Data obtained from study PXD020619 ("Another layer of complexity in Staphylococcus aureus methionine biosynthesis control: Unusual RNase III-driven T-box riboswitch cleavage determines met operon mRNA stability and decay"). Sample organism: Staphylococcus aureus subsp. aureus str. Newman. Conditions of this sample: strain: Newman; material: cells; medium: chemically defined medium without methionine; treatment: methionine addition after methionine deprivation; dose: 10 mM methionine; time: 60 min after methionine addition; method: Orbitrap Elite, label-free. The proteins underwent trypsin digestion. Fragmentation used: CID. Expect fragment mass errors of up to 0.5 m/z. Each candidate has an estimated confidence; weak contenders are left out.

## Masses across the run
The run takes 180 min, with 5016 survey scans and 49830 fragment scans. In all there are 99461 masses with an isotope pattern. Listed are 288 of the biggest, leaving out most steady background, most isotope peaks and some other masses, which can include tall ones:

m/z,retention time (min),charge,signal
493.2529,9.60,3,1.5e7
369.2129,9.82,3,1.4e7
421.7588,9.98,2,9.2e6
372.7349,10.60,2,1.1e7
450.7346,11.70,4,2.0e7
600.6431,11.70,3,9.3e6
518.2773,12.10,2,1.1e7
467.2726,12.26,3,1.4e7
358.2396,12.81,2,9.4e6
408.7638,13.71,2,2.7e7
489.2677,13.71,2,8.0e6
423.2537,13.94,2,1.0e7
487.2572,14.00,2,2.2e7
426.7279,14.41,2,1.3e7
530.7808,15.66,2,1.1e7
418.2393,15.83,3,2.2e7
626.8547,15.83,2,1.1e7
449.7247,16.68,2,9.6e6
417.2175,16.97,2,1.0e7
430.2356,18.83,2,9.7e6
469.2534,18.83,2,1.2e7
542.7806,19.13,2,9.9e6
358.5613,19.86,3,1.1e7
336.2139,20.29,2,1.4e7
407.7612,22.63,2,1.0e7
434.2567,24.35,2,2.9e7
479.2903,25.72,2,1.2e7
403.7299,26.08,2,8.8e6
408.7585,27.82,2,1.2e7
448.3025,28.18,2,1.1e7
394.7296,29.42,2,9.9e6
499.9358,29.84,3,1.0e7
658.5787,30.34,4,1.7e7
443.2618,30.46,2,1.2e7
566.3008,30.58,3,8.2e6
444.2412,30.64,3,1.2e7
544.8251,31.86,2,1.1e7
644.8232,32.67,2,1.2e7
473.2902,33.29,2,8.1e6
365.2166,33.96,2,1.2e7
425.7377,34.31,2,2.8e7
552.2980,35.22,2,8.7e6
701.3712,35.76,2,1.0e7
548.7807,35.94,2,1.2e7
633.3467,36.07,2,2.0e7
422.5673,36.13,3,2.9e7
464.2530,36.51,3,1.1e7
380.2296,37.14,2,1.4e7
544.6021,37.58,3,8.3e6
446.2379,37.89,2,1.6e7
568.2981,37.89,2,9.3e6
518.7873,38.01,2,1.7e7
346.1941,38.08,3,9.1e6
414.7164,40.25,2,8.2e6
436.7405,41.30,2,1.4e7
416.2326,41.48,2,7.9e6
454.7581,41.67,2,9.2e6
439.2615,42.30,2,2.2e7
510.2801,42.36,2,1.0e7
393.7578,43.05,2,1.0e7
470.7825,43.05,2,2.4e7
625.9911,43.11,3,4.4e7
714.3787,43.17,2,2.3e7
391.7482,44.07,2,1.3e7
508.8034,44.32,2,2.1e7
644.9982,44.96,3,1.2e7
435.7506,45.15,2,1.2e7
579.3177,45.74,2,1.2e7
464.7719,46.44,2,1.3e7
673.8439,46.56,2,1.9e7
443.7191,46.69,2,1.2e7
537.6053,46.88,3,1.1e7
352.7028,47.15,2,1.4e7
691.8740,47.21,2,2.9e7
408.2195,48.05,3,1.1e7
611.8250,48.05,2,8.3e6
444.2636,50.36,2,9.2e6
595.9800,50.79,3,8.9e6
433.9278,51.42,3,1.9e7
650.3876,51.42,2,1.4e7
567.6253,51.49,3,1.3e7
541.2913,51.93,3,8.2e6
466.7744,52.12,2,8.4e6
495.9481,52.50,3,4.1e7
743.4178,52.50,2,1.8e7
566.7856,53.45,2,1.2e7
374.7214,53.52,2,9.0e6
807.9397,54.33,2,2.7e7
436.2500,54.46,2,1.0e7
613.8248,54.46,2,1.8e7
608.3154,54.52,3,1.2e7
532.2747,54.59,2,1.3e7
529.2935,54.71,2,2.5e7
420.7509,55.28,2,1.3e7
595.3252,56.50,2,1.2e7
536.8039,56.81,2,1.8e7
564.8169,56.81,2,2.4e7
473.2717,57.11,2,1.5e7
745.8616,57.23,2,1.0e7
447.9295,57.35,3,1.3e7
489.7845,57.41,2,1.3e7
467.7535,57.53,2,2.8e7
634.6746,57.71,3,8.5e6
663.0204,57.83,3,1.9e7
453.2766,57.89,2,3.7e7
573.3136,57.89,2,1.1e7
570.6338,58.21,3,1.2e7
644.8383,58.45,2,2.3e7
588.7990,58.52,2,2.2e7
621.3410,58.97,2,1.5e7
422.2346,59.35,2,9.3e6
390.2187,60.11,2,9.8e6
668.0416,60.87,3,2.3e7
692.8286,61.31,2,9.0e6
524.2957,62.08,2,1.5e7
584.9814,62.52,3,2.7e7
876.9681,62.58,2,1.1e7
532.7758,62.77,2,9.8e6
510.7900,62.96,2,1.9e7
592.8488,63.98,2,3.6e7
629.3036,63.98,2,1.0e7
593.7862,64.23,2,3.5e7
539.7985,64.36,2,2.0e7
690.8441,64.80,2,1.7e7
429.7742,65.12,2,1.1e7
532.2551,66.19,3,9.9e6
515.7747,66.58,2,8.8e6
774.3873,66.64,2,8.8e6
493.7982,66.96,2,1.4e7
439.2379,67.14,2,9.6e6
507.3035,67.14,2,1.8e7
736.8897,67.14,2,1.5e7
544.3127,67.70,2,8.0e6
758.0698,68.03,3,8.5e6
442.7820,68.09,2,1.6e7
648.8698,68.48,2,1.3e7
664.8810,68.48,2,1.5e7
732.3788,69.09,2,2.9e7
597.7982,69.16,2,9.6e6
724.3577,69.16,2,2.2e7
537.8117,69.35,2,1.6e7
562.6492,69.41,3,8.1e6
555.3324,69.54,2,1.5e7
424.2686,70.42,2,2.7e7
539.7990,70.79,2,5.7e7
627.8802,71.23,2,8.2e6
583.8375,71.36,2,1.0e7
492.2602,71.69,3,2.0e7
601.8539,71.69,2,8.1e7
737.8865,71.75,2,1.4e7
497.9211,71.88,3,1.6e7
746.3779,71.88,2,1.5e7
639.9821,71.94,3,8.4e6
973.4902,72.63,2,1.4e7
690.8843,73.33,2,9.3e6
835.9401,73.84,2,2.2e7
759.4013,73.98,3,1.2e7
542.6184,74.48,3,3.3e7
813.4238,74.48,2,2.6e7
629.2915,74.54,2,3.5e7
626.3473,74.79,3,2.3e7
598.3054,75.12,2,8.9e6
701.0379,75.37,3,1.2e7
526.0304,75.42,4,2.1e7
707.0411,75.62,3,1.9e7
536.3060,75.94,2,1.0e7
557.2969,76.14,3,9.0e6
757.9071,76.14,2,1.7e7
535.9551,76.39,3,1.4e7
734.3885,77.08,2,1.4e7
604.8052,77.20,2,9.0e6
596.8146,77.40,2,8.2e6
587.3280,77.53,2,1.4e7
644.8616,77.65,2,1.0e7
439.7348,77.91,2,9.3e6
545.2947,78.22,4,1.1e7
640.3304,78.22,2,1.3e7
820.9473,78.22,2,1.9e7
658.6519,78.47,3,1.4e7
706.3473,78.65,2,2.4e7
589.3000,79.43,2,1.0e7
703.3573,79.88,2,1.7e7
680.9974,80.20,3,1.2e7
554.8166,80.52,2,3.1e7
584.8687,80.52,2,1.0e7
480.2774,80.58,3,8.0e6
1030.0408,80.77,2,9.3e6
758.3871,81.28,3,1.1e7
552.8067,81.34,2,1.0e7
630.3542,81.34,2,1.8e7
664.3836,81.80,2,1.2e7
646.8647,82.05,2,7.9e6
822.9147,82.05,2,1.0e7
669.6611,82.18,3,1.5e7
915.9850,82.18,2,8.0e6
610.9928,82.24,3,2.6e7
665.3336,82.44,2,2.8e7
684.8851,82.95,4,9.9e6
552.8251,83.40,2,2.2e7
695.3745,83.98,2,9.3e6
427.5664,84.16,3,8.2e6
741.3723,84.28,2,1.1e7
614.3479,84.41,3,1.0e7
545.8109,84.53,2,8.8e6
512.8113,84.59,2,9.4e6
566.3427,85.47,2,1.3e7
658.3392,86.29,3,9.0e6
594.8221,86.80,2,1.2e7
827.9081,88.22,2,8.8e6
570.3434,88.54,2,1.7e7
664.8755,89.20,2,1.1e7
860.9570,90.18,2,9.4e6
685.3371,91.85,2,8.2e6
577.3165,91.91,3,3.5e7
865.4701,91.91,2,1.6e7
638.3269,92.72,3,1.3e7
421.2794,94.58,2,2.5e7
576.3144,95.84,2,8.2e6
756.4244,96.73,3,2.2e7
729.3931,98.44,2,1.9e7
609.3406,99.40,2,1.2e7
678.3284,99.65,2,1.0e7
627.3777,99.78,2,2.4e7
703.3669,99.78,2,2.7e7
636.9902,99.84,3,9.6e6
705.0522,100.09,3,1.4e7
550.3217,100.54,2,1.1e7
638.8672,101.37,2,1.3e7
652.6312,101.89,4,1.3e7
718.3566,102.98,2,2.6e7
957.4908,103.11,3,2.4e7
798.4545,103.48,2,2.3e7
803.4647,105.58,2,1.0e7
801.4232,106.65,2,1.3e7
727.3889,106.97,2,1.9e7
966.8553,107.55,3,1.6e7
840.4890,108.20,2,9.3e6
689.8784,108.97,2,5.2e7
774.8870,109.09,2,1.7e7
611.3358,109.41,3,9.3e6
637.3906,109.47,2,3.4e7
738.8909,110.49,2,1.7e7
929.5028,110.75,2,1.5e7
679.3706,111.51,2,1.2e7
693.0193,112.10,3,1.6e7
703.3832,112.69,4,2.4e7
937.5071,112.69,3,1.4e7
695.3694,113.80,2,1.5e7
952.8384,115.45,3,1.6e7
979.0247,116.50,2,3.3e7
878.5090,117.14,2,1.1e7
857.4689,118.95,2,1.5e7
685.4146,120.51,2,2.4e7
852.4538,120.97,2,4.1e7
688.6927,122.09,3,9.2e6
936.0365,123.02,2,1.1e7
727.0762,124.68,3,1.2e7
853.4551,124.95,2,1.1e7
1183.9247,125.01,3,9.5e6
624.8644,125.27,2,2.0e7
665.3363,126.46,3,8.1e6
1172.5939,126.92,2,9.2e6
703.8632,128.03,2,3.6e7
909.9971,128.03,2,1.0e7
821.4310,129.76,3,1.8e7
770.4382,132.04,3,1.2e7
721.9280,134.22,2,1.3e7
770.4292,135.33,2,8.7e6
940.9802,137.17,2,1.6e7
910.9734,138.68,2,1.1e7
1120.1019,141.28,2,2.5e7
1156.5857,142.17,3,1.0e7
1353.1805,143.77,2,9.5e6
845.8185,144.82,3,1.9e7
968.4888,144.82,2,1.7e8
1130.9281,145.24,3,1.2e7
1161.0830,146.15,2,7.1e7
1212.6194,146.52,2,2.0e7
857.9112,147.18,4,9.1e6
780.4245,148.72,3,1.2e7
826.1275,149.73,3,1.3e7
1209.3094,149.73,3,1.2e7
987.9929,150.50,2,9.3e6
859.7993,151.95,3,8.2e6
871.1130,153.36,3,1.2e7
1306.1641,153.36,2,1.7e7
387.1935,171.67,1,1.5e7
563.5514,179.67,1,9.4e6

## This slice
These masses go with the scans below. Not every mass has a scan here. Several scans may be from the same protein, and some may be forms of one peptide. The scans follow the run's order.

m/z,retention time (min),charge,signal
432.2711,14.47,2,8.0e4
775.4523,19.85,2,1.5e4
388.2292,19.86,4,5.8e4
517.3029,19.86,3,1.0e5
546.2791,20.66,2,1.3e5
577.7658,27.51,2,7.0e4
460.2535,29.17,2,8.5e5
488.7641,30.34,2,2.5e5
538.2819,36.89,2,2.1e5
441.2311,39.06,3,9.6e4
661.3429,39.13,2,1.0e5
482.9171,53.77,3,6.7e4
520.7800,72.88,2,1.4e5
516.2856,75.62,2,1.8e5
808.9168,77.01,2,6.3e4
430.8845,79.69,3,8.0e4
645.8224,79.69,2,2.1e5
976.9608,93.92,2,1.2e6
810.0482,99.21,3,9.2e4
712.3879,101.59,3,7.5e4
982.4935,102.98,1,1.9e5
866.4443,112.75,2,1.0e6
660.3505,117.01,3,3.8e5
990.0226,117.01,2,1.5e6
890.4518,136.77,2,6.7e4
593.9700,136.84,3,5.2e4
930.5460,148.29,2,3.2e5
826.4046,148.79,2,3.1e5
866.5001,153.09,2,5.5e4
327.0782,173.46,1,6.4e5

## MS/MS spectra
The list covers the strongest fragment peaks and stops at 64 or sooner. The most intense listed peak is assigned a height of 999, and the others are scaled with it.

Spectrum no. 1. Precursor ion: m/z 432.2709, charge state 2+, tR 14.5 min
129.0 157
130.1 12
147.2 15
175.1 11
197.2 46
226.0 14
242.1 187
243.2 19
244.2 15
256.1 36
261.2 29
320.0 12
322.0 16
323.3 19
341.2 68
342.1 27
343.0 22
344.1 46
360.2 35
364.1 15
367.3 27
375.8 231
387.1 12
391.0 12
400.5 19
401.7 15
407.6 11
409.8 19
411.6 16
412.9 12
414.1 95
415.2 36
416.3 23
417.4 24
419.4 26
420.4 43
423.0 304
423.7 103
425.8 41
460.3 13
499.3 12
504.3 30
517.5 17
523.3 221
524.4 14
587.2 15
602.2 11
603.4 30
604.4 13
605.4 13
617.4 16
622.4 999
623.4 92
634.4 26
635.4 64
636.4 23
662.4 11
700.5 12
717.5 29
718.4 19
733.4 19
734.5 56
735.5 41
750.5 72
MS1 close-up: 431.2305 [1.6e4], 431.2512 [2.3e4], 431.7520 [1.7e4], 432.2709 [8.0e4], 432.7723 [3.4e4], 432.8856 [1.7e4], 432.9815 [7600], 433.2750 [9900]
Fragment assignments: 261.2 = y2; 360.2 = y3; 523.3 = y4; 622.4 = y5; 750.5 = y6; 375.8 = y6++; 242.1 = b2; 341.2 = b3; 504.3 = b4; 603.4 = b5; 717.5 = b6; 129.0 = y1-H2O; 423.0 = prec-H2O++; 524.4 = y4 M+1; 604.4 = b5 M+1; 623.4 = y5 M+1
Proposed peptides:
  IKVYVNK (0.99)

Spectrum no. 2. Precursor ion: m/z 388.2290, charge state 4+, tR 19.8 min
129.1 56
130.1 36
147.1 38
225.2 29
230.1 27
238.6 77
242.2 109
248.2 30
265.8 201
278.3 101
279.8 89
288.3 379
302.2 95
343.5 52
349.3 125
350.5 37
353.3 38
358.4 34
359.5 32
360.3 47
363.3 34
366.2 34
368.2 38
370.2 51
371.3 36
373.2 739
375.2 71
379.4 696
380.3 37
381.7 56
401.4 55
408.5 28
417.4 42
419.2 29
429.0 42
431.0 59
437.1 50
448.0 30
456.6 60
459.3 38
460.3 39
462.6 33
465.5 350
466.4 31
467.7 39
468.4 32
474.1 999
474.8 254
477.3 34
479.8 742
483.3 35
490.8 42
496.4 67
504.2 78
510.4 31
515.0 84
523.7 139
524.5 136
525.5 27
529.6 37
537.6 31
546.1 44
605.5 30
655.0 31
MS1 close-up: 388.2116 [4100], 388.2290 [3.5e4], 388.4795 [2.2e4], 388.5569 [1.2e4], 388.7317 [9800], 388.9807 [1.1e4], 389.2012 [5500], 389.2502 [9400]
Fragment assignments: 147.1 = y1; 248.2 = y2; 349.3 = y3; 477.3 = y4; 474.1 = y8++; 523.7 = y9++; 479.8 = y12+++; 242.2 = b2; 504.2 = b4; 302.2 = b5++; 465.5 = y8-H2O++; 515.0 = y9-H2O++
Proposed peptides:
  IKVYVNKVEQTTK (0.99)

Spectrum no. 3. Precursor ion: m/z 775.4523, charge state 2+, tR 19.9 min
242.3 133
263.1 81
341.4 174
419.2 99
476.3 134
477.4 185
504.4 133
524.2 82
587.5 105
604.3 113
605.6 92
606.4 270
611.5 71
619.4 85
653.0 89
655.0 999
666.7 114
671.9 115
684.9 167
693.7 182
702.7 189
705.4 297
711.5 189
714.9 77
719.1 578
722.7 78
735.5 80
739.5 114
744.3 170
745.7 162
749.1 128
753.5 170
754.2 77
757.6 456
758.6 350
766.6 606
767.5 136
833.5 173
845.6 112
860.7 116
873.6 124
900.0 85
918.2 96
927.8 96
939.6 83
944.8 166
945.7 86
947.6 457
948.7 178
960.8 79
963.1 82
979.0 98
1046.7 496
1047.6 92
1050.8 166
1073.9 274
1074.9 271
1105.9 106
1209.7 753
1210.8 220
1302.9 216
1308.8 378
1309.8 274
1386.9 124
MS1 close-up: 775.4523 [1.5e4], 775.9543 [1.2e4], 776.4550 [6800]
Same neutral mass as scan 2, at another charge and at about the same time. Recurring here: that scan's b2, b4, y4 and y9++.
Fragment assignments: 477.4 = y4; 606.4 = y5; 705.4 = y6; 833.5 = y7; 947.6 = y8; 1046.7 = y9; 524.2 = y9++; 1209.7 = y10; 605.6 = y10++; 1308.8 = y11; 655.0 = y11++; 719.1 = y12++; 242.3 = b2; 341.4 = b3; 504.4 = b4; 845.6 = b7; 944.8 = b8; 1073.9 = b9; 1302.9 = b11; 702.7 = b12++; 1386.9 = b12-NH3; 476.3 = a4; 766.6 = prec-H2O++; 945.7 = b8 M+1; 948.7 = y8 M+1; 1047.6 = y9 M+1; 1210.8 = y10 M+1; 1309.8 = y11 M+1
Proposed peptides:
  IKVYVNKVEQTTK (0.99)

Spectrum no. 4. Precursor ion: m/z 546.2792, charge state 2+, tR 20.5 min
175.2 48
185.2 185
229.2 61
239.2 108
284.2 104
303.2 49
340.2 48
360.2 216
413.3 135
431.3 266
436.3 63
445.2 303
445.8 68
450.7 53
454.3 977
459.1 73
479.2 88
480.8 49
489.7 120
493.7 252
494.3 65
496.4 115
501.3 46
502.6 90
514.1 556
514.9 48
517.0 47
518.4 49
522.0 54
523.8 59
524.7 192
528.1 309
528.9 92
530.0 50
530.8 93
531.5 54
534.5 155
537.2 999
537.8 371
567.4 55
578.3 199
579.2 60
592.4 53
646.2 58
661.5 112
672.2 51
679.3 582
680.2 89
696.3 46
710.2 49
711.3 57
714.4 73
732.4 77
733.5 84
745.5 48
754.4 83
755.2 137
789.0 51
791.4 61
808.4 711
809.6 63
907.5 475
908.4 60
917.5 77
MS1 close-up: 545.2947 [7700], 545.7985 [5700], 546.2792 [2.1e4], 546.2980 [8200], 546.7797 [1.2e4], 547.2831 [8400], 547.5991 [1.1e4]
Fragment assignments: 175.2 = y1; 303.2 = y2; 360.2 = y3; 431.3 = y4; 578.3 = y5; 679.3 = y6; 340.2 = y6++; 808.4 = y7; 907.5 = y8; 454.3 = y8++; 489.7 = y9++; 185.2 = b2; 284.2 = b3; 413.3 = b4; 732.4 = b7; 917.5 = b9; 791.4 = y7-NH3; 496.4 = b5-H2O; 714.4 = b7-H2O; 537.2 = prec-H2O++; 579.2 = y5 M+1; 680.2 = y6 M+1; 809.6 = y7 M+1; 908.4 = y8 M+1
Proposed peptides:
  IAVETM[Oxidation]AGQR (0.99)

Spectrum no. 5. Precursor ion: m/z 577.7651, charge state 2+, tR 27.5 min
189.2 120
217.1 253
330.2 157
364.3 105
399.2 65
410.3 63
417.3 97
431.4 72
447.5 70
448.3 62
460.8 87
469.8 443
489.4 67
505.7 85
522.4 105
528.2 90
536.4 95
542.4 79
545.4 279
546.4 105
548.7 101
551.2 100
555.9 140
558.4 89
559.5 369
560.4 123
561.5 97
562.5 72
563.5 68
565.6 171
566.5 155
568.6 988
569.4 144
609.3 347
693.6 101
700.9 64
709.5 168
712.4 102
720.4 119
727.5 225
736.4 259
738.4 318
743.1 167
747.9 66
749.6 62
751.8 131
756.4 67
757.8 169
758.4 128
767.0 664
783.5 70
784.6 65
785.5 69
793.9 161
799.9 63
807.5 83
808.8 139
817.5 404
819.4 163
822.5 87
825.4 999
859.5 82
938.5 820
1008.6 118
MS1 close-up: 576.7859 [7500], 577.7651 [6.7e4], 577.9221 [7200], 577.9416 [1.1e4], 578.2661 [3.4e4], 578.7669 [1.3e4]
Fragment assignments: 522.4 = y4; 609.3 = y5; 738.4 = y6; 825.4 = y7; 938.5 = y8; 469.8 = y8++; 217.1 = b2; 330.2 = b3; 417.3 = b4; 1008.6 = b9; 720.4 = y6-H2O; 399.2 = b4-H2O; 528.2 = b5-H2O; 189.2 = a2; 568.6 = prec-H2O++
Proposed peptides:
  SELSESDM[Oxidation]IK (0.99)

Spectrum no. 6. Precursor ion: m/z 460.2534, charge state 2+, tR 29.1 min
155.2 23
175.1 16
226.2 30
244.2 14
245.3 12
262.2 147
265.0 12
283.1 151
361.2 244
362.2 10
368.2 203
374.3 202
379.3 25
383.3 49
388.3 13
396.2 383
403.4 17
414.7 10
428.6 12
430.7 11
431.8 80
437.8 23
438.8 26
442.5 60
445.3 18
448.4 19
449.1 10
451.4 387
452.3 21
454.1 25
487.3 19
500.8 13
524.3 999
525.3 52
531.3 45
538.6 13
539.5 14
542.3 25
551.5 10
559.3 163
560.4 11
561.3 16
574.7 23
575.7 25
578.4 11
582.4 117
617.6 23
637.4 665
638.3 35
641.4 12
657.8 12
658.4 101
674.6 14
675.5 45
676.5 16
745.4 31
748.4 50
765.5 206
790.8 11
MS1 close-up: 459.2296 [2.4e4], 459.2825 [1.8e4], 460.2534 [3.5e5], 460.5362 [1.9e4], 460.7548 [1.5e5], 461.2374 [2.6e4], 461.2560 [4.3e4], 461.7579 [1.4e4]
Fragment assignments: 262.2 = y2; 361.2 = y3; 524.3 = y4; 637.4 = y5; 765.5 = y6; 383.3 = y6++; 431.8 = y7++; 155.2 = b2; 283.1 = b3; 396.2 = b4; 559.3 = b5; 658.4 = b6; 745.4 = b7; 748.4 = y6-NH3; 374.3 = y6-H2O++; 379.3 = b4-NH3; 542.3 = b5-NH3; 368.2 = a4; 531.3 = a5; 451.4 = prec-H2O++; 362.2 = y3 M+1; 525.3 = y4 M+1; 560.4 = b5 M+1; 638.3 = y5 M+1
Proposed peptides:
  GPQIYVSR (0.99)

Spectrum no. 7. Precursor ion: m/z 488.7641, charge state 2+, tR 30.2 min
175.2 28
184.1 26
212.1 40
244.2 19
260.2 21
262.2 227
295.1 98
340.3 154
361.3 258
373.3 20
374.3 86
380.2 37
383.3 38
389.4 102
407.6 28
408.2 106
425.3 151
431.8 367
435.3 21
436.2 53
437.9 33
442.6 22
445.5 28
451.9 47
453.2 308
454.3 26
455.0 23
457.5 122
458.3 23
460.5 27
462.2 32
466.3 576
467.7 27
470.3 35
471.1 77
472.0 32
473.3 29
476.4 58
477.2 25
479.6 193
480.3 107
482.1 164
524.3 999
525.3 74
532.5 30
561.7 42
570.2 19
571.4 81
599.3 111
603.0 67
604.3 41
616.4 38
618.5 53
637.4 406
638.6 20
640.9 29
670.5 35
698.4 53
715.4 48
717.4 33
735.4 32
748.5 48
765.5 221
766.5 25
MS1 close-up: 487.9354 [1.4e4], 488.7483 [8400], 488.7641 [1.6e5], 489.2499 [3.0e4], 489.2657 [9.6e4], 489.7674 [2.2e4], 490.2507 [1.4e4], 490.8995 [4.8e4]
Relative to scan 6, this peptide measures about 57.02 Da heavier. The peaks in common include scan 6's y2, y3, y4, y5, y6 and y7++. Shifted by that mass: scan 6's b2 to 212.1, b3 to 340.3, b4 to 453.2, b5 to 616.4, b6 to 715.4.
Fragment assignments: 175.2 = y1; 262.2 = y2; 361.3 = y3; 524.3 = y4; 637.4 = y5; 765.5 = y6; 431.8 = y7++; 212.1 = b2; 340.3 = b3; 453.2 = b4; 616.4 = b5; 715.4 = b6; 244.2 = y2-H2O; 374.3 = y6-H2O++; 435.3 = b4-H2O; 436.2 = b4-NH3; 599.3 = b5-NH3; 698.4 = b6-NH3; 184.1 = a2; 425.3 = a4; 454.3 = b4 M+1; 525.3 = y4 M+1; 638.6 = y5 M+1; 766.5 = y6 M+1
Proposed peptides:
  [Carbamidomethyl]-GPQIYVSR (0.65)

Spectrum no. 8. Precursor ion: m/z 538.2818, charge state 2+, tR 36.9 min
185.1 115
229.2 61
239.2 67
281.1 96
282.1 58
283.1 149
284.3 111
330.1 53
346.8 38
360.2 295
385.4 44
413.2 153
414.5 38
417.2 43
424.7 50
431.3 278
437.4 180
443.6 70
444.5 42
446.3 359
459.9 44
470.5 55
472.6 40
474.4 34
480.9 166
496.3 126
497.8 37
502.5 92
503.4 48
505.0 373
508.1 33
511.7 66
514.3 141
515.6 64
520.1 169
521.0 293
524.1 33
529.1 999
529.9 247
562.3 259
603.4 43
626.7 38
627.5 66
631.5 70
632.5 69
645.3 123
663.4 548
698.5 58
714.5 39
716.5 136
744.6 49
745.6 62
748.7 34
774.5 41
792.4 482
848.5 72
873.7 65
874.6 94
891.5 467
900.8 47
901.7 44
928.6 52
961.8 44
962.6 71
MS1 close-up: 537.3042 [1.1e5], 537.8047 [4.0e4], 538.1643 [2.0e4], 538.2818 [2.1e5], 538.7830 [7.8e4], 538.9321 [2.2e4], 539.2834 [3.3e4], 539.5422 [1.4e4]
Relative to scan 4, the neutral mass is about 15.99 Da lighter. Shared peaks include that scan's b2, b3, b4, y3 and y4. Shifted by that mass: scan 4's b7 to 716.5, y5 to 562.3, y6 to 663.4, y7 to 792.4, y8 to 891.5.
Fragment assignments: 360.2 = y3; 431.3 = y4; 562.3 = y5; 663.4 = y6; 792.4 = y7; 891.5 = y8; 446.3 = y8++; 962.6 = y9; 185.1 = b2; 284.3 = b3; 413.2 = b4; 514.3 = b5; 645.3 = b6; 716.5 = b7; 437.4 = y8-H2O++; 496.3 = b5-H2O; 385.4 = a4; 529.1 = prec-H2O++
Proposed peptides:
  IAVETMAGQR (0.99)

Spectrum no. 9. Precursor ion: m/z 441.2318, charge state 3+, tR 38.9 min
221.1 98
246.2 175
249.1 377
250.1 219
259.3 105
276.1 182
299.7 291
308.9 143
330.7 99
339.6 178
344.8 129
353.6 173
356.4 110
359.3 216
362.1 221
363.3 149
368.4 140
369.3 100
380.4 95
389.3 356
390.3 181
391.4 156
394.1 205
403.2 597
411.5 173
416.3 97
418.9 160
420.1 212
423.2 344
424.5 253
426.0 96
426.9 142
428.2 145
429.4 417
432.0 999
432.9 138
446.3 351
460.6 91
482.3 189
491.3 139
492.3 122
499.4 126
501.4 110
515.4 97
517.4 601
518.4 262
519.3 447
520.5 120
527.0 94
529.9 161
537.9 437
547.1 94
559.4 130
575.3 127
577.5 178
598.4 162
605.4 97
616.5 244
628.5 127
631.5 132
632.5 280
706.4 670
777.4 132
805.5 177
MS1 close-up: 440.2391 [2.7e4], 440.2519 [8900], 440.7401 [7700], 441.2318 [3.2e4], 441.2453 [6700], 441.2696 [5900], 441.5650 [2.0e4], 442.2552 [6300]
Fragment assignments: 246.2 = y2; 359.3 = y3; 446.3 = y4; 517.4 = y5; 616.5 = y6; 308.9 = y6++; 706.4 = b6; 805.5 = b7; 403.2 = b7++; 482.3 = b9++; 499.4 = y5-H2O; 518.4 = y5 M+1
Proposed peptides:
  M[Oxidation]DKESVVASLAR (0.99)

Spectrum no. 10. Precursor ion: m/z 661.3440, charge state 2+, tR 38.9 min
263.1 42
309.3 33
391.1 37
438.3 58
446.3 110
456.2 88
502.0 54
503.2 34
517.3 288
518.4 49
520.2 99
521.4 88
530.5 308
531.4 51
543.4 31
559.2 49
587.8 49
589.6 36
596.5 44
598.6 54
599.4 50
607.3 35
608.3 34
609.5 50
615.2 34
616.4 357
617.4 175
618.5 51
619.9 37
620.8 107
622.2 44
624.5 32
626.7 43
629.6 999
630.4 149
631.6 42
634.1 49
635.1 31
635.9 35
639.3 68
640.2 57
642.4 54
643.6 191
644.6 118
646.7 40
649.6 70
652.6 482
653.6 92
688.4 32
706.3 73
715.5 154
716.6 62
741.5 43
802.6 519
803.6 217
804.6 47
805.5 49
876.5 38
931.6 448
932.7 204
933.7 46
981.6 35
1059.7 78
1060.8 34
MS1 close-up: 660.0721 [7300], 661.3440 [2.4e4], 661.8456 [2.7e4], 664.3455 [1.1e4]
The same neutral mass as scan 9, in a different charge state and at about the same time. The peaks in common include that scan's b6, b7, y4, y5 and y6.
Fragment assignments: 446.3 = y4; 517.3 = y5; 616.4 = y6; 715.5 = y7; 802.6 = y8; 931.6 = y9; 1059.7 = y10; 530.5 = y10++; 263.1 = b2; 391.1 = b3; 520.2 = b4; 607.3 = b5; 706.3 = b6; 805.5 = b7; 876.5 = b8; 688.4 = b6-H2O; 652.6 = prec-H2O++; 518.4 = y5 M+1; 617.4 = y6 M+1; 716.6 = y7 M+1; 803.6 = y8 M+1; 932.7 = y9 M+1; 1060.8 = y10 M+1
Proposed peptides:
  M[Oxidation]DKESVVASLAR (0.99)

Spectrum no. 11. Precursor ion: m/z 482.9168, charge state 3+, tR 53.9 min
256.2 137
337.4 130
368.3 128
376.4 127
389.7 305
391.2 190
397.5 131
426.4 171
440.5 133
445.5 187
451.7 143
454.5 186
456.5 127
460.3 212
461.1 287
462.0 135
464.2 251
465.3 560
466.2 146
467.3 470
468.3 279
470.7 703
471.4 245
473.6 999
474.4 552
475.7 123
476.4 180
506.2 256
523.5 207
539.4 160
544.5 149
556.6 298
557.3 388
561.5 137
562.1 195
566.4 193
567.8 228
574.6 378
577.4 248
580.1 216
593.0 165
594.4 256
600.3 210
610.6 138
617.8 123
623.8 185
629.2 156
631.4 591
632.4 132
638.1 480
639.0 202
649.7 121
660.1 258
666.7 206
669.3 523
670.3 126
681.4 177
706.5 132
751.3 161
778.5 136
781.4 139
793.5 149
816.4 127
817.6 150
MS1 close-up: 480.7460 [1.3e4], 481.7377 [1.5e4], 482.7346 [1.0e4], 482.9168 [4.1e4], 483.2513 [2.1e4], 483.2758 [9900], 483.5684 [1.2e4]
Fragment assignments: 574.6 = y5; 631.4 = y6; 778.5 = y7; 389.7 = y7++; 506.2 = b4; 669.3 = b5; 816.4 = b6; 391.2 = a3; 632.4 = y6 M+1; 670.3 = b5 M+1
Proposed peptides:
  RDFSYFGELGKK (0.90)

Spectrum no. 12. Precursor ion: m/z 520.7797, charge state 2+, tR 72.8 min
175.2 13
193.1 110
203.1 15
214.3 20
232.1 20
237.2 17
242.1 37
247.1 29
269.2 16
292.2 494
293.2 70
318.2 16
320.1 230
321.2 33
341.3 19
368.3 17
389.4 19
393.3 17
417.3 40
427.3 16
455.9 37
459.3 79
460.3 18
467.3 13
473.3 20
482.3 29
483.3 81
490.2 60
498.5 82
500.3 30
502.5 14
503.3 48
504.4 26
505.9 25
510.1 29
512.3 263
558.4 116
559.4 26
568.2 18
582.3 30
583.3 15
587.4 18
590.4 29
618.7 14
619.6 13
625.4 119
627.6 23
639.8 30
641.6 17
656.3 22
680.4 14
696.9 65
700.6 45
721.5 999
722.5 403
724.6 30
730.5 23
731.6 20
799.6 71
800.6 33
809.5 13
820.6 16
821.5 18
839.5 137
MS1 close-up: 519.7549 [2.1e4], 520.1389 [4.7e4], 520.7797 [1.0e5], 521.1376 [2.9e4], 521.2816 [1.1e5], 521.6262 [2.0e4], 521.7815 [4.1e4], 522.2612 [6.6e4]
Fragment assignments: 459.3 = y4; 558.4 = y5; 721.5 = y6; 320.1 = b2; 483.3 = b3; 582.3 = b4; 193.1 = a1; 292.2 = a2; 460.3 = y4 M+1; 559.4 = y5 M+1; 583.3 = b4 M+1; 722.5 = y6 M+1
Proposed peptides:
  [Carbamidomethyl]-YVYVNLGR (0.85)

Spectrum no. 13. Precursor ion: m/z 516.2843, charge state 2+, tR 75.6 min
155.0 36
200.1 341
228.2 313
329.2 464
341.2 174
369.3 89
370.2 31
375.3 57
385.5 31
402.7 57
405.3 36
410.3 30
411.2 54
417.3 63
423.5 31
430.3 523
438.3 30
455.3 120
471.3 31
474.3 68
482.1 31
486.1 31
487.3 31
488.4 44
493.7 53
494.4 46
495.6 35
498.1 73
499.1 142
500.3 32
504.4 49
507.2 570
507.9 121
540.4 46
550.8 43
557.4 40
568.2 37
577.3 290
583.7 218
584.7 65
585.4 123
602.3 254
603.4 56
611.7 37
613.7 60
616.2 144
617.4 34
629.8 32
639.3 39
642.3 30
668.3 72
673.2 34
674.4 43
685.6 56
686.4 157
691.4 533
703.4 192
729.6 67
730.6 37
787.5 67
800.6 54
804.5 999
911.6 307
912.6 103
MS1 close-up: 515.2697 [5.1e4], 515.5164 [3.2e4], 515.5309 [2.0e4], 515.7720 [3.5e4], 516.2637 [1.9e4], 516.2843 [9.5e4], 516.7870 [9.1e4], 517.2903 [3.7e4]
Fragment assignments: 329.2 = y3; 430.3 = y4; 577.3 = y5; 691.4 = y6; 804.5 = y7; 228.2 = b2; 341.2 = b3; 455.3 = b4; 602.3 = b5; 703.4 = b6; 800.6 = b7; 674.4 = y6-NH3; 787.5 = y7-NH3; 438.3 = b4-NH3; 585.4 = b5-NH3; 686.4 = b6-NH3; 200.1 = a2; 507.2 = prec-H2O++; 603.4 = b5 M+1
Proposed peptides:
  [Carbamidomethyl]-GILNFTPGR (0.65)

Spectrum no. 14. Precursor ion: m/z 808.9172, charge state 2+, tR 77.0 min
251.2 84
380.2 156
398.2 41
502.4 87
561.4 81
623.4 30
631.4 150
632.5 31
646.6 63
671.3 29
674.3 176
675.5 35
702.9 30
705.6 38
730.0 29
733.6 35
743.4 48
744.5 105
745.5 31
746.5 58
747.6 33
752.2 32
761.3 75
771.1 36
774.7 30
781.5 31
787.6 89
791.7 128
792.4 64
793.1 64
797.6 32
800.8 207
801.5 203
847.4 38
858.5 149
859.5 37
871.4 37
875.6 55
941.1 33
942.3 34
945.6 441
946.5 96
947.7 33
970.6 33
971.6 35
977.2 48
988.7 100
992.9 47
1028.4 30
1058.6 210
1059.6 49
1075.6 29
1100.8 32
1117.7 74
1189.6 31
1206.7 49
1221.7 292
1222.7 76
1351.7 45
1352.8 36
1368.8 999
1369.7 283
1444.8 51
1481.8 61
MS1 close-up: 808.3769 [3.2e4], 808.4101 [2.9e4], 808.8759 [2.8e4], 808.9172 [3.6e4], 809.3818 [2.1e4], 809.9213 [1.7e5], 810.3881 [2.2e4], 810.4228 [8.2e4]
Fragment assignments: no assignments
Proposed peptides: unidentified

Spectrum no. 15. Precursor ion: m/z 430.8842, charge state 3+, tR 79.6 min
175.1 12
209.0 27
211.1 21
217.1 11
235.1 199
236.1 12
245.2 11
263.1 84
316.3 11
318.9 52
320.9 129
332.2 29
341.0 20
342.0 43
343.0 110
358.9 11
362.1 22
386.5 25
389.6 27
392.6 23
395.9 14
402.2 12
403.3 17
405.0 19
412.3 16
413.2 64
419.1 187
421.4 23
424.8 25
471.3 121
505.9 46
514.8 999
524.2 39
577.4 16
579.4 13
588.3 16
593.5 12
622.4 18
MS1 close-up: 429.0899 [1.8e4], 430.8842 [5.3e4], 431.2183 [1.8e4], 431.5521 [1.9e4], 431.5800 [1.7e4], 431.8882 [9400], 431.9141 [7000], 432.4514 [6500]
Fragment assignments: 514.8 = y9++; 263.1 = b2; 235.1 = a2; 471.3 = y8++ or b8-H2O++
Proposed peptides:
  DFSYFGELGKK (0.99)

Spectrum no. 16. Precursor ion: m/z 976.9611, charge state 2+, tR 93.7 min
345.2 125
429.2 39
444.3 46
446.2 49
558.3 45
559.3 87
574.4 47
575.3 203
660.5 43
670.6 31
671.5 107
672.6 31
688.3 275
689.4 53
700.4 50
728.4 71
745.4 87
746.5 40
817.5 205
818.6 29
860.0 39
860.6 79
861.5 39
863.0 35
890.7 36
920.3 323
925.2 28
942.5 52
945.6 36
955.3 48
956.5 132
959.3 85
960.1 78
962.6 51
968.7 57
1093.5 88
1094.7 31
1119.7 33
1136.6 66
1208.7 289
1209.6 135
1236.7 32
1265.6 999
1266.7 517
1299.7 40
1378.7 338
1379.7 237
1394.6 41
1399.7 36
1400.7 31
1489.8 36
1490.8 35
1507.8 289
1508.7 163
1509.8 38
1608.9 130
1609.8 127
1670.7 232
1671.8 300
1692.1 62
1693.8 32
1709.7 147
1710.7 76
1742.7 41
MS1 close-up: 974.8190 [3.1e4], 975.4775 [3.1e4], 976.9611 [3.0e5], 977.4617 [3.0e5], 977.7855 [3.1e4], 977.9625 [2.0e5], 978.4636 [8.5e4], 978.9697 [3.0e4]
Fragment assignments: 345.2 = y3; 444.3 = y4; 559.3 = y5; 817.5 = y7; 1093.5 = y9; 1208.7 = y10; 1265.6 = y11; 1378.7 = y12; 1507.8 = y13; 1670.7 = y14; 920.3 = y16++; 446.2 = b4; 575.3 = b5; 745.4 = b7; 860.6 = b8; 1136.6 = b10; 1394.6 = b12; 1608.9 = b14; 1709.7 = b15; 962.6 = y8-H2O; 1489.8 = y13-H2O; 429.2 = b4-NH3; 558.3 = b5-NH3; 728.4 = b7-NH3; 956.5 = b9-NH3; 1119.7 = b10-NH3; 660.5 = a6; 945.6 = a9; 671.5 = b6-NH3 or y6-NH3; 688.3 = y6 or b6; 746.5 = b7 M+1; 818.6 = y7 M+1; 861.5 = b8 M+1; 1094.7 = y9 M+1; 1209.6 = y10 M+1; 1266.7 = y11 M+1; 1379.7 = y12 M+1; 1508.7 = y13 M+1; 1609.8 = b14 M+1; 1671.8 = y14 M+1; 1710.7 = b15 M+1
Proposed peptides:
  NPAYEIGDIYEEDVTPK (0.99)

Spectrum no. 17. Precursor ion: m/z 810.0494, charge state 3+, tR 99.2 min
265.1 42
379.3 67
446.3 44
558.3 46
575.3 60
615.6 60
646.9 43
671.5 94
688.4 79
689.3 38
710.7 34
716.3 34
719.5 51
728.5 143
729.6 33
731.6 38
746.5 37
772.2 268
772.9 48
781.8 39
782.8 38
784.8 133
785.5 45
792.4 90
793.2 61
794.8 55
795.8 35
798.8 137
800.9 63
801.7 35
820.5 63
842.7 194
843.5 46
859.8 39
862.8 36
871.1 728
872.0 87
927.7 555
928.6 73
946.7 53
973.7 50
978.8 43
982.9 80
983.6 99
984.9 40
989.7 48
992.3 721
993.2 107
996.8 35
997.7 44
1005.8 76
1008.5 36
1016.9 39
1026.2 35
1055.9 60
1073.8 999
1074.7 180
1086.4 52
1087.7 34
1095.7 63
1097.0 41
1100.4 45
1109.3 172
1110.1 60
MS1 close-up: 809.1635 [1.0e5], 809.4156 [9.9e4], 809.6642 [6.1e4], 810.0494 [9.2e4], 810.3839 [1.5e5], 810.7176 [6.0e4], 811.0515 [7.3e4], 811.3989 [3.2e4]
Compared with scan 16, the neutral mass is about 475.22 Da heavier. Shared peaks include that scan's b4 and b5. Shifted by that mass: that scan's y3 to 820.5 (y7 here).
Fragment assignments: 379.3 = y3; 719.5 = y6; 820.5 = y7; 646.9 = y11++; 728.5 = y12++; 784.8 = y13++; 842.7 = y14++; 871.1 = y15++; 927.7 = y16++; 992.3 = y17++; 1073.8 = y18++; 1109.3 = y19++; 772.2 = y20+++; 446.3 = b4; 575.3 = b5; 688.4 = b6; 973.7 = b9; 982.9 = y17-H2O++; 558.3 = b5-NH3; 671.5 = b6-NH3; 689.3 = b6 M+1
Proposed peptides:
  NPAYEIGDIYEEDVTPKDFGR (0.99)

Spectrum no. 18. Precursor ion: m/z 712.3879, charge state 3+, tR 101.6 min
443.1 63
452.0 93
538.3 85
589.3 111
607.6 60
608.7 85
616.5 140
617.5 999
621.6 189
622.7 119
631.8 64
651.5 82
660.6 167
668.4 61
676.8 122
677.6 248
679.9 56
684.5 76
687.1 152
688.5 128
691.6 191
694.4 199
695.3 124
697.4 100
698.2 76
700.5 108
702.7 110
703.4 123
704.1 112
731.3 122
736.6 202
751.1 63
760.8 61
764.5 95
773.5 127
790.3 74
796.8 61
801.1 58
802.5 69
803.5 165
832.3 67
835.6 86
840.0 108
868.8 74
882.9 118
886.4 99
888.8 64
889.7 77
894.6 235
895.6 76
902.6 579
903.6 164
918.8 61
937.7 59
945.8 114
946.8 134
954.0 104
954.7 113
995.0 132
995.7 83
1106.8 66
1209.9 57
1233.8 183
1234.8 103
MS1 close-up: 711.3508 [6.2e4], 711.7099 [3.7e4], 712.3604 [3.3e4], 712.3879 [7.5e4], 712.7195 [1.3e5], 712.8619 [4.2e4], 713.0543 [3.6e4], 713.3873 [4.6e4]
Fragment assignments: 616.5 = y6; 894.6 = y8; 1233.8 = y11; 617.5 = y11++; 803.5 = b6; 902.6 = b7; 452.0 = b7++; 621.6 = b10++; 945.8 = b16++; 895.6 = y8 M+1; 903.6 = b7 M+1; 1234.8 = y11 M+1
Proposed peptides:
  RLFEQEVPEIYDGTVIVK (0.90)

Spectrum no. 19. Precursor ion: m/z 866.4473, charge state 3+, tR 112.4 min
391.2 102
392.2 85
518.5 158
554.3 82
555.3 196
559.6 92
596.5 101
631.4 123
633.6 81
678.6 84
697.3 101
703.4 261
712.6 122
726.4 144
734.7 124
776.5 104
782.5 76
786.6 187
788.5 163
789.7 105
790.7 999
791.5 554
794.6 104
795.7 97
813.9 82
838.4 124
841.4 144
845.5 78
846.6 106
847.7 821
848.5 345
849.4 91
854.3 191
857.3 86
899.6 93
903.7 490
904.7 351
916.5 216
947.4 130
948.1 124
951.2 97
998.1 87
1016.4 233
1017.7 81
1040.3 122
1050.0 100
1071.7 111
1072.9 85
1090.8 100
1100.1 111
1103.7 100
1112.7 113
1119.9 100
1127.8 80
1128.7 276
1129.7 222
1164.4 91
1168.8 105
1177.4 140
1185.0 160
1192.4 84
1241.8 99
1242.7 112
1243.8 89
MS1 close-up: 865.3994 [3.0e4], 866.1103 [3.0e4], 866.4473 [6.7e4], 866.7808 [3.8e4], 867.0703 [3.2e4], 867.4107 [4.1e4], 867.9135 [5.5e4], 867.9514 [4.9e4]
Fragment assignments: 788.5 = y6; 916.5 = y7; 1128.7 = y9; 1050.0 = y18++; 1185.0 = y21++; 1112.7 = b11; 841.4 = b16++; 998.1 = b18++; 1119.9 = b20++; 1177.4 = b21++; 782.5 = b15-H2O++; 1129.7 = y9 M+1
Proposed peptides:
  VEAVVEELGGEKIDIVQWNEDPK at M+1 (0.98)

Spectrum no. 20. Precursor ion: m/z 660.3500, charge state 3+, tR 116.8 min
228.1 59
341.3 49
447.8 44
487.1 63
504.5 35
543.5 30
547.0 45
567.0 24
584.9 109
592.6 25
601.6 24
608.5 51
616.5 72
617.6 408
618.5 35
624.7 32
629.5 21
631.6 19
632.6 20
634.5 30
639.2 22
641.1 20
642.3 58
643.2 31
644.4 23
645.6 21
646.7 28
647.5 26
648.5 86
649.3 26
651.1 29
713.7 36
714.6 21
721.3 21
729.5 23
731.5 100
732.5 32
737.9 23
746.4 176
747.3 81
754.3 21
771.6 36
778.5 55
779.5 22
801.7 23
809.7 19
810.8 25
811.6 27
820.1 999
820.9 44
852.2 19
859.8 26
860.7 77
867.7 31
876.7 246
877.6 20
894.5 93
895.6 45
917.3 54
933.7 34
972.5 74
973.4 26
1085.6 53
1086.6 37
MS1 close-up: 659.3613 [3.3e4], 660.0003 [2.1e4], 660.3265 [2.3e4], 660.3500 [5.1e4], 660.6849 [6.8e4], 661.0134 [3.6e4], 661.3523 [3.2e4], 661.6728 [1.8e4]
Against scan 18, the neutral mass is about 156.11 Da lighter. Recurring here: that scan's y6, y8 and y11++. Shifted by that mass: scan 18's b6 to 647.5 (b5 here), b7 to 746.4 (b6 here).
Fragment assignments: 616.5 = y6; 731.5 = y7; 894.5 = y8; 447.8 = y8++; 504.5 = y9++; 617.6 = y11++; 933.7 = y16++; 647.5 = b5; 746.4 = b6; 972.5 = b8; 1085.6 = b9; 341.3 = y3-H2O; 732.5 = y7 M+1; 747.3 = b6 M+1; 895.6 = y8 M+1; 973.4 = b8 M+1; 1086.6 = b9 M+1
Proposed peptides:
  LFEQEVPEIYDGTVIVK (0.99)

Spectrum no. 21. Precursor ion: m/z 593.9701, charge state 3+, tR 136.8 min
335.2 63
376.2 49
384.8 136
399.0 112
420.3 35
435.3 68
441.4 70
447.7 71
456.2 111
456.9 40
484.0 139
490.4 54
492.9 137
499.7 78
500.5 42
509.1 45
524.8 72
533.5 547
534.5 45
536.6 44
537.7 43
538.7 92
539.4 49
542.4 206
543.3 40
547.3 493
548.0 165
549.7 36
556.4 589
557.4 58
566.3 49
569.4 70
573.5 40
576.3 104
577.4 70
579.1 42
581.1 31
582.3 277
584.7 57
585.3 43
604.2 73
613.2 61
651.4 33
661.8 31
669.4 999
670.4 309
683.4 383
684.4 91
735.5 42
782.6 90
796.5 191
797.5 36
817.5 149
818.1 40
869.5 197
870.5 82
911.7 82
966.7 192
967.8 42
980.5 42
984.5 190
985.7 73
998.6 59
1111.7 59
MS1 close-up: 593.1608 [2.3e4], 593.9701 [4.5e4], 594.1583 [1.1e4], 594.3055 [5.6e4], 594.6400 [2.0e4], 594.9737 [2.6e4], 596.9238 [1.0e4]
Fragment assignments: 441.4 = y3; 669.4 = y5; 335.2 = y5++; 782.6 = y6; 869.5 = y7; 435.3 = y7++; 984.5 = y8; 492.9 = y8++; 569.4 = b5; 683.4 = b6; 796.5 = b7; 399.0 = b7++; 456.2 = b8++; 998.6 = b9; 1111.7 = b10; 484.0 = y8-H2O++; 980.5 = b9-H2O; 547.3 = b10-H2O++; 556.4 = y4 or b10++; 817.5 = b14++ or y14-H2O++; 684.4 = b6 M+1; 797.5 = b7 M+1; 870.5 = y7 M+1
Proposed peptides:
  KGYGYNIDSLLDFFK (0.99)

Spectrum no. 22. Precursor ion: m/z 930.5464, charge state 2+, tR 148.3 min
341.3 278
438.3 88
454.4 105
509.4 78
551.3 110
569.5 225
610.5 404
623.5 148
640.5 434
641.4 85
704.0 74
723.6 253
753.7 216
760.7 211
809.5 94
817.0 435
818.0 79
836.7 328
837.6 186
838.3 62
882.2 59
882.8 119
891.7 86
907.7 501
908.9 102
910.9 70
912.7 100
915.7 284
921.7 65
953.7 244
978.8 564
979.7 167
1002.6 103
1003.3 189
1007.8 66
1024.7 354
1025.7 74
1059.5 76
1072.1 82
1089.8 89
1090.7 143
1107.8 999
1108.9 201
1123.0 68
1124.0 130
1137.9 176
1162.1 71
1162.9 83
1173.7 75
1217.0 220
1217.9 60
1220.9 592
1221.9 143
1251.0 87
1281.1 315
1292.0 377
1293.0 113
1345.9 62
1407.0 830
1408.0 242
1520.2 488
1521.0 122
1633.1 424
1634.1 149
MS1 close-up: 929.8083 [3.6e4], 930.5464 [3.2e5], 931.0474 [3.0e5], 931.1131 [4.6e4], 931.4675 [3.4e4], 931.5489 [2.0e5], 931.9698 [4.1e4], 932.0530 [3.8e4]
Fragment assignments: 509.4 = y4; 610.5 = y5; 723.6 = y6; 836.7 = y7; 907.7 = y8; 978.8 = y9; 1107.8 = y10; 1220.9 = y11; 1292.0 = y12; 1407.0 = y13; 704.0 = y13++; 1520.2 = y14; 760.7 = y14++; 1633.1 = y15; 817.0 = y15++; 341.3 = b3; 454.4 = b4; 569.5 = b5; 640.5 = b6; 753.7 = b7; 882.8 = b8; 953.7 = b9; 1024.7 = b10; 1137.9 = b11; 1251.0 = b12; 1089.8 = y10-H2O; 1090.7 = y10-NH3; 551.3 = b5-H2O; 623.5 = b6-NH3; 921.7 = prec-H2O++; 641.4 = b6 M+1; 837.6 = y7 M+1; 908.9 = y8 M+1; 979.7 = y9 M+1; 1025.7 = b10 M+1; 1108.9 = y10 M+1; 1221.9 = y11 M+1; 1293.0 = y12 M+1; 1408.0 = y13 M+1; 1521.0 = y14 M+1; 1634.1 = y15 M+1
Proposed peptides:
  [Carbamidomethyl]-AVLIDAIEAALITAYKK (0.70)

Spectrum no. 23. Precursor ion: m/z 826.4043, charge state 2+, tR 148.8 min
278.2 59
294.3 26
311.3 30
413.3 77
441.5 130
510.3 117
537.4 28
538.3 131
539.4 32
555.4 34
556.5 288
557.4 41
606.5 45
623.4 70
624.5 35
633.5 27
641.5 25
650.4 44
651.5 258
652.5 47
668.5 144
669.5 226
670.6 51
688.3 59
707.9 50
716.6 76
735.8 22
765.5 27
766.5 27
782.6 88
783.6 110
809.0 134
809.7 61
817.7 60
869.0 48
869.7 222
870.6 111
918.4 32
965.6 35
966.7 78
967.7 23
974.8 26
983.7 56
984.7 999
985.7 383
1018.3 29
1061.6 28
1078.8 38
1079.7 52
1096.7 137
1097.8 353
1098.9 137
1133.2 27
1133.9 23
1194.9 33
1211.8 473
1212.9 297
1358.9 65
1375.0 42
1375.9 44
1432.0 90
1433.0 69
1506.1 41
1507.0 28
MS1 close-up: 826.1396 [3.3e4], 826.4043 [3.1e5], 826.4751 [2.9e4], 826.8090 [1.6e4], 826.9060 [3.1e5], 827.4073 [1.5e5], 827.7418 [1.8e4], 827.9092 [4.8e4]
Relative to scan 21, this peptide measures about 128.09 Da lighter. Recurring here: that scan's y5, y6, y7 and y8. Shifted by that mass: scan 21's b6 to 555.4 (b5 here), b7 to 668.5 (b6 here), b10 to 983.7 (b9 here).
Fragment assignments: 294.3 = y2; 556.5 = y4; 669.5 = y5; 782.6 = y6; 869.7 = y7; 984.7 = y8; 1097.8 = y9; 1211.8 = y10; 606.5 = y10++; 1375.0 = y11; 1432.0 = y12; 716.6 = y12++; 278.2 = b3; 555.4 = b5; 668.5 = b6; 783.6 = b7; 983.7 = b9; 1096.7 = b10; 1358.9 = b12; 537.4 = b5-H2O; 538.3 = b5-NH3; 650.4 = b6-H2O; 651.5 = b6-NH3; 765.5 = b7-H2O; 965.6 = b9-H2O; 1078.8 = b10-H2O; 413.3 = a4; 441.5 = y3 or b4; 817.7 = prec-H2O++; 557.4 = y4 M+1; 670.6 = y5 M+1; 985.7 = y8 M+1; 1098.9 = y9 M+1; 1212.9 = y10 M+1; 1375.9 = y11 M+1; 1433.0 = y12 M+1
Proposed peptides:
  GYGYNIDSLLDFFK (0.99)

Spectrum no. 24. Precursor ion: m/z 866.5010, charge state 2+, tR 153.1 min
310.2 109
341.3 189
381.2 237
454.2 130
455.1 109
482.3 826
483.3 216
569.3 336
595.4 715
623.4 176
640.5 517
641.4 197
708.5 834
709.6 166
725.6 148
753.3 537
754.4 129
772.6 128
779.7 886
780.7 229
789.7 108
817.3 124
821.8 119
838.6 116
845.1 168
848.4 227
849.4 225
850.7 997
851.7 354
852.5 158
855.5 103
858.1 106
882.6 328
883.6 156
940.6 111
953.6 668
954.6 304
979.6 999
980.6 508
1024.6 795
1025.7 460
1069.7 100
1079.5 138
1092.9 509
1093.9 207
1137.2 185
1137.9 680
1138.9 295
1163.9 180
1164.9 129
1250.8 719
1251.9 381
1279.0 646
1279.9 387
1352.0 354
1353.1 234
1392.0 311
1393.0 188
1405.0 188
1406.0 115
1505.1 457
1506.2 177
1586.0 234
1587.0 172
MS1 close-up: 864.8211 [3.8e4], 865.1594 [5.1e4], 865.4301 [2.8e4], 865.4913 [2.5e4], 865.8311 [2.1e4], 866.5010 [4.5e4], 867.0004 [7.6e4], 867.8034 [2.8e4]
Fragment assignments: 310.2 = y2; 381.2 = y3; 482.3 = y4; 595.4 = y5; 708.5 = y6; 779.7 = y7; 850.7 = y8; 979.6 = y9; 1092.9 = y10; 1163.9 = y11; 1279.0 = y12; 1392.0 = y13; 1505.1 = y14; 341.3 = b3; 454.2 = b4; 569.3 = b5; 640.5 = b6; 882.6 = b8; 953.6 = b9; 1024.6 = b10; 1137.9 = b11; 1250.8 = b12; 1352.0 = b13; 1586.0 = b15; 1405.0 = b14-H2O; 725.6 = a7; 753.3 = y14++ or b7; 483.3 = y4 M+1; 641.4 = b6 M+1; 709.6 = y6 M+1; 780.7 = y7 M+1; 851.7 = y8 M+1; 883.6 = b8 M+1; 954.6 = b9 M+1; 980.6 = y9 M+1; 1025.7 = b10 M+1; 1093.9 = y10 M+1; 1138.9 = b11 M+1; 1164.9 = y11 M+1; 1251.9 = b12 M+1; 1279.9 = y12 M+1; 1353.1 = b13 M+1; 1393.0 = y13 M+1; 1406.0 = b14-H2O M+1; 1506.2 = y14 M+1; 1587.0 = b15 M+1
Proposed peptides:
  [Carbamidomethyl]-AVLIDAIEAALITAYK (0.75)

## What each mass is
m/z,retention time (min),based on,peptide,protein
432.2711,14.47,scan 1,IKVYVNK,nusA
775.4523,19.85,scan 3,IKVYVNKVEQTTK,nusA
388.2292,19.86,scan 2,IKVYVNKVEQTTK,nusA
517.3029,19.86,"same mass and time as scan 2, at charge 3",IKVYVNKVEQTTK,nusA
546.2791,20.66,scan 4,IAVETM[Oxidation]AGQR,Uncharacterized protein (W8TPW5)
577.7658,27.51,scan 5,SELSESDM[Oxidation]IK,rex
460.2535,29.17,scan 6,GPQIYVSR,nusA
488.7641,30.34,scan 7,[Carbamidomethyl]-GPQIYVSR (uncertain),"nusA, if the peptide is right"
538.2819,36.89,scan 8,IAVETMAGQR,Uncharacterized protein (W8TPW5)
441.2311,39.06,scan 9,M[Oxidation]DKESVVASLAR,Uncharacterized protein (W8TPW5)
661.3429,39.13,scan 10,M[Oxidation]DKESVVASLAR,Uncharacterized protein (W8TPW5)
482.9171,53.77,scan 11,RDFSYFGELGKK,rex
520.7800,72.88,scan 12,[Carbamidomethyl]-YVYVNLGR,nusA
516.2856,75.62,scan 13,[Carbamidomethyl]-GILNFTPGR (uncertain),"rex, if the peptide is right"
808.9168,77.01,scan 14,unknown,-
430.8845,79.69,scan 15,DFSYFGELGKK,rex
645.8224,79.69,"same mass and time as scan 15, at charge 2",DFSYFGELGKK,rex
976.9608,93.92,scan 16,NPAYEIGDIYEEDVTPK,nusA
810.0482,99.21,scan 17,NPAYEIGDIYEEDVTPKDFGR,nusA
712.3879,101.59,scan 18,RLFEQEVPEIYDGTVIVK,nusA
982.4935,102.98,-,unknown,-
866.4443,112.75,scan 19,VEAVVEELGGEKIDIVQWNEDPK at M+1,nusA
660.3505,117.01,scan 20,LFEQEVPEIYDGTVIVK,nusA
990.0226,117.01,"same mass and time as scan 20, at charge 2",LFEQEVPEIYDGTVIVK,nusA
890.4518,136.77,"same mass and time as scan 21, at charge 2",KGYGYNIDSLLDFFK,rex
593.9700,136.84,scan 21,KGYGYNIDSLLDFFK,rex
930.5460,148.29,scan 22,[Carbamidomethyl]-AVLIDAIEAALITAYKK (uncertain),"nusA, if the peptide is right"
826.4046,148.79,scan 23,GYGYNIDSLLDFFK,rex
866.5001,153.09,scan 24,[Carbamidomethyl]-AVLIDAIEAALITAYK (uncertain),"nusA, if the peptide is right"
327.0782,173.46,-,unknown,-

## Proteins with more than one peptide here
- Scans 1, 2, 3, 6, 12, 16, 17, 18, 19 and 20: 9 peptides of Transcription termination/antitermination protein NusA (nusA, A0A0H3K8E2). These scans cover residues 85-105, 150-157, 179-199, 207-224 and 259-281 of its 391 residues. Scans 7, 22 and 24 may belong here too.
- Scans 4, 8, 9 and 10: 2 peptides of Uncharacterized protein (ACR79_06565, W8TPW5). These scans cover residues 1-12 and 16-25 of its 67 residues.
- Scans 5, 11, 15, 21 and 23: 5 peptides of Redox-sensing transcriptional repressor Rex (rex, A6QIP3). These scans cover residues 51-86 of its 211 residues. Scan 13 may belong here too.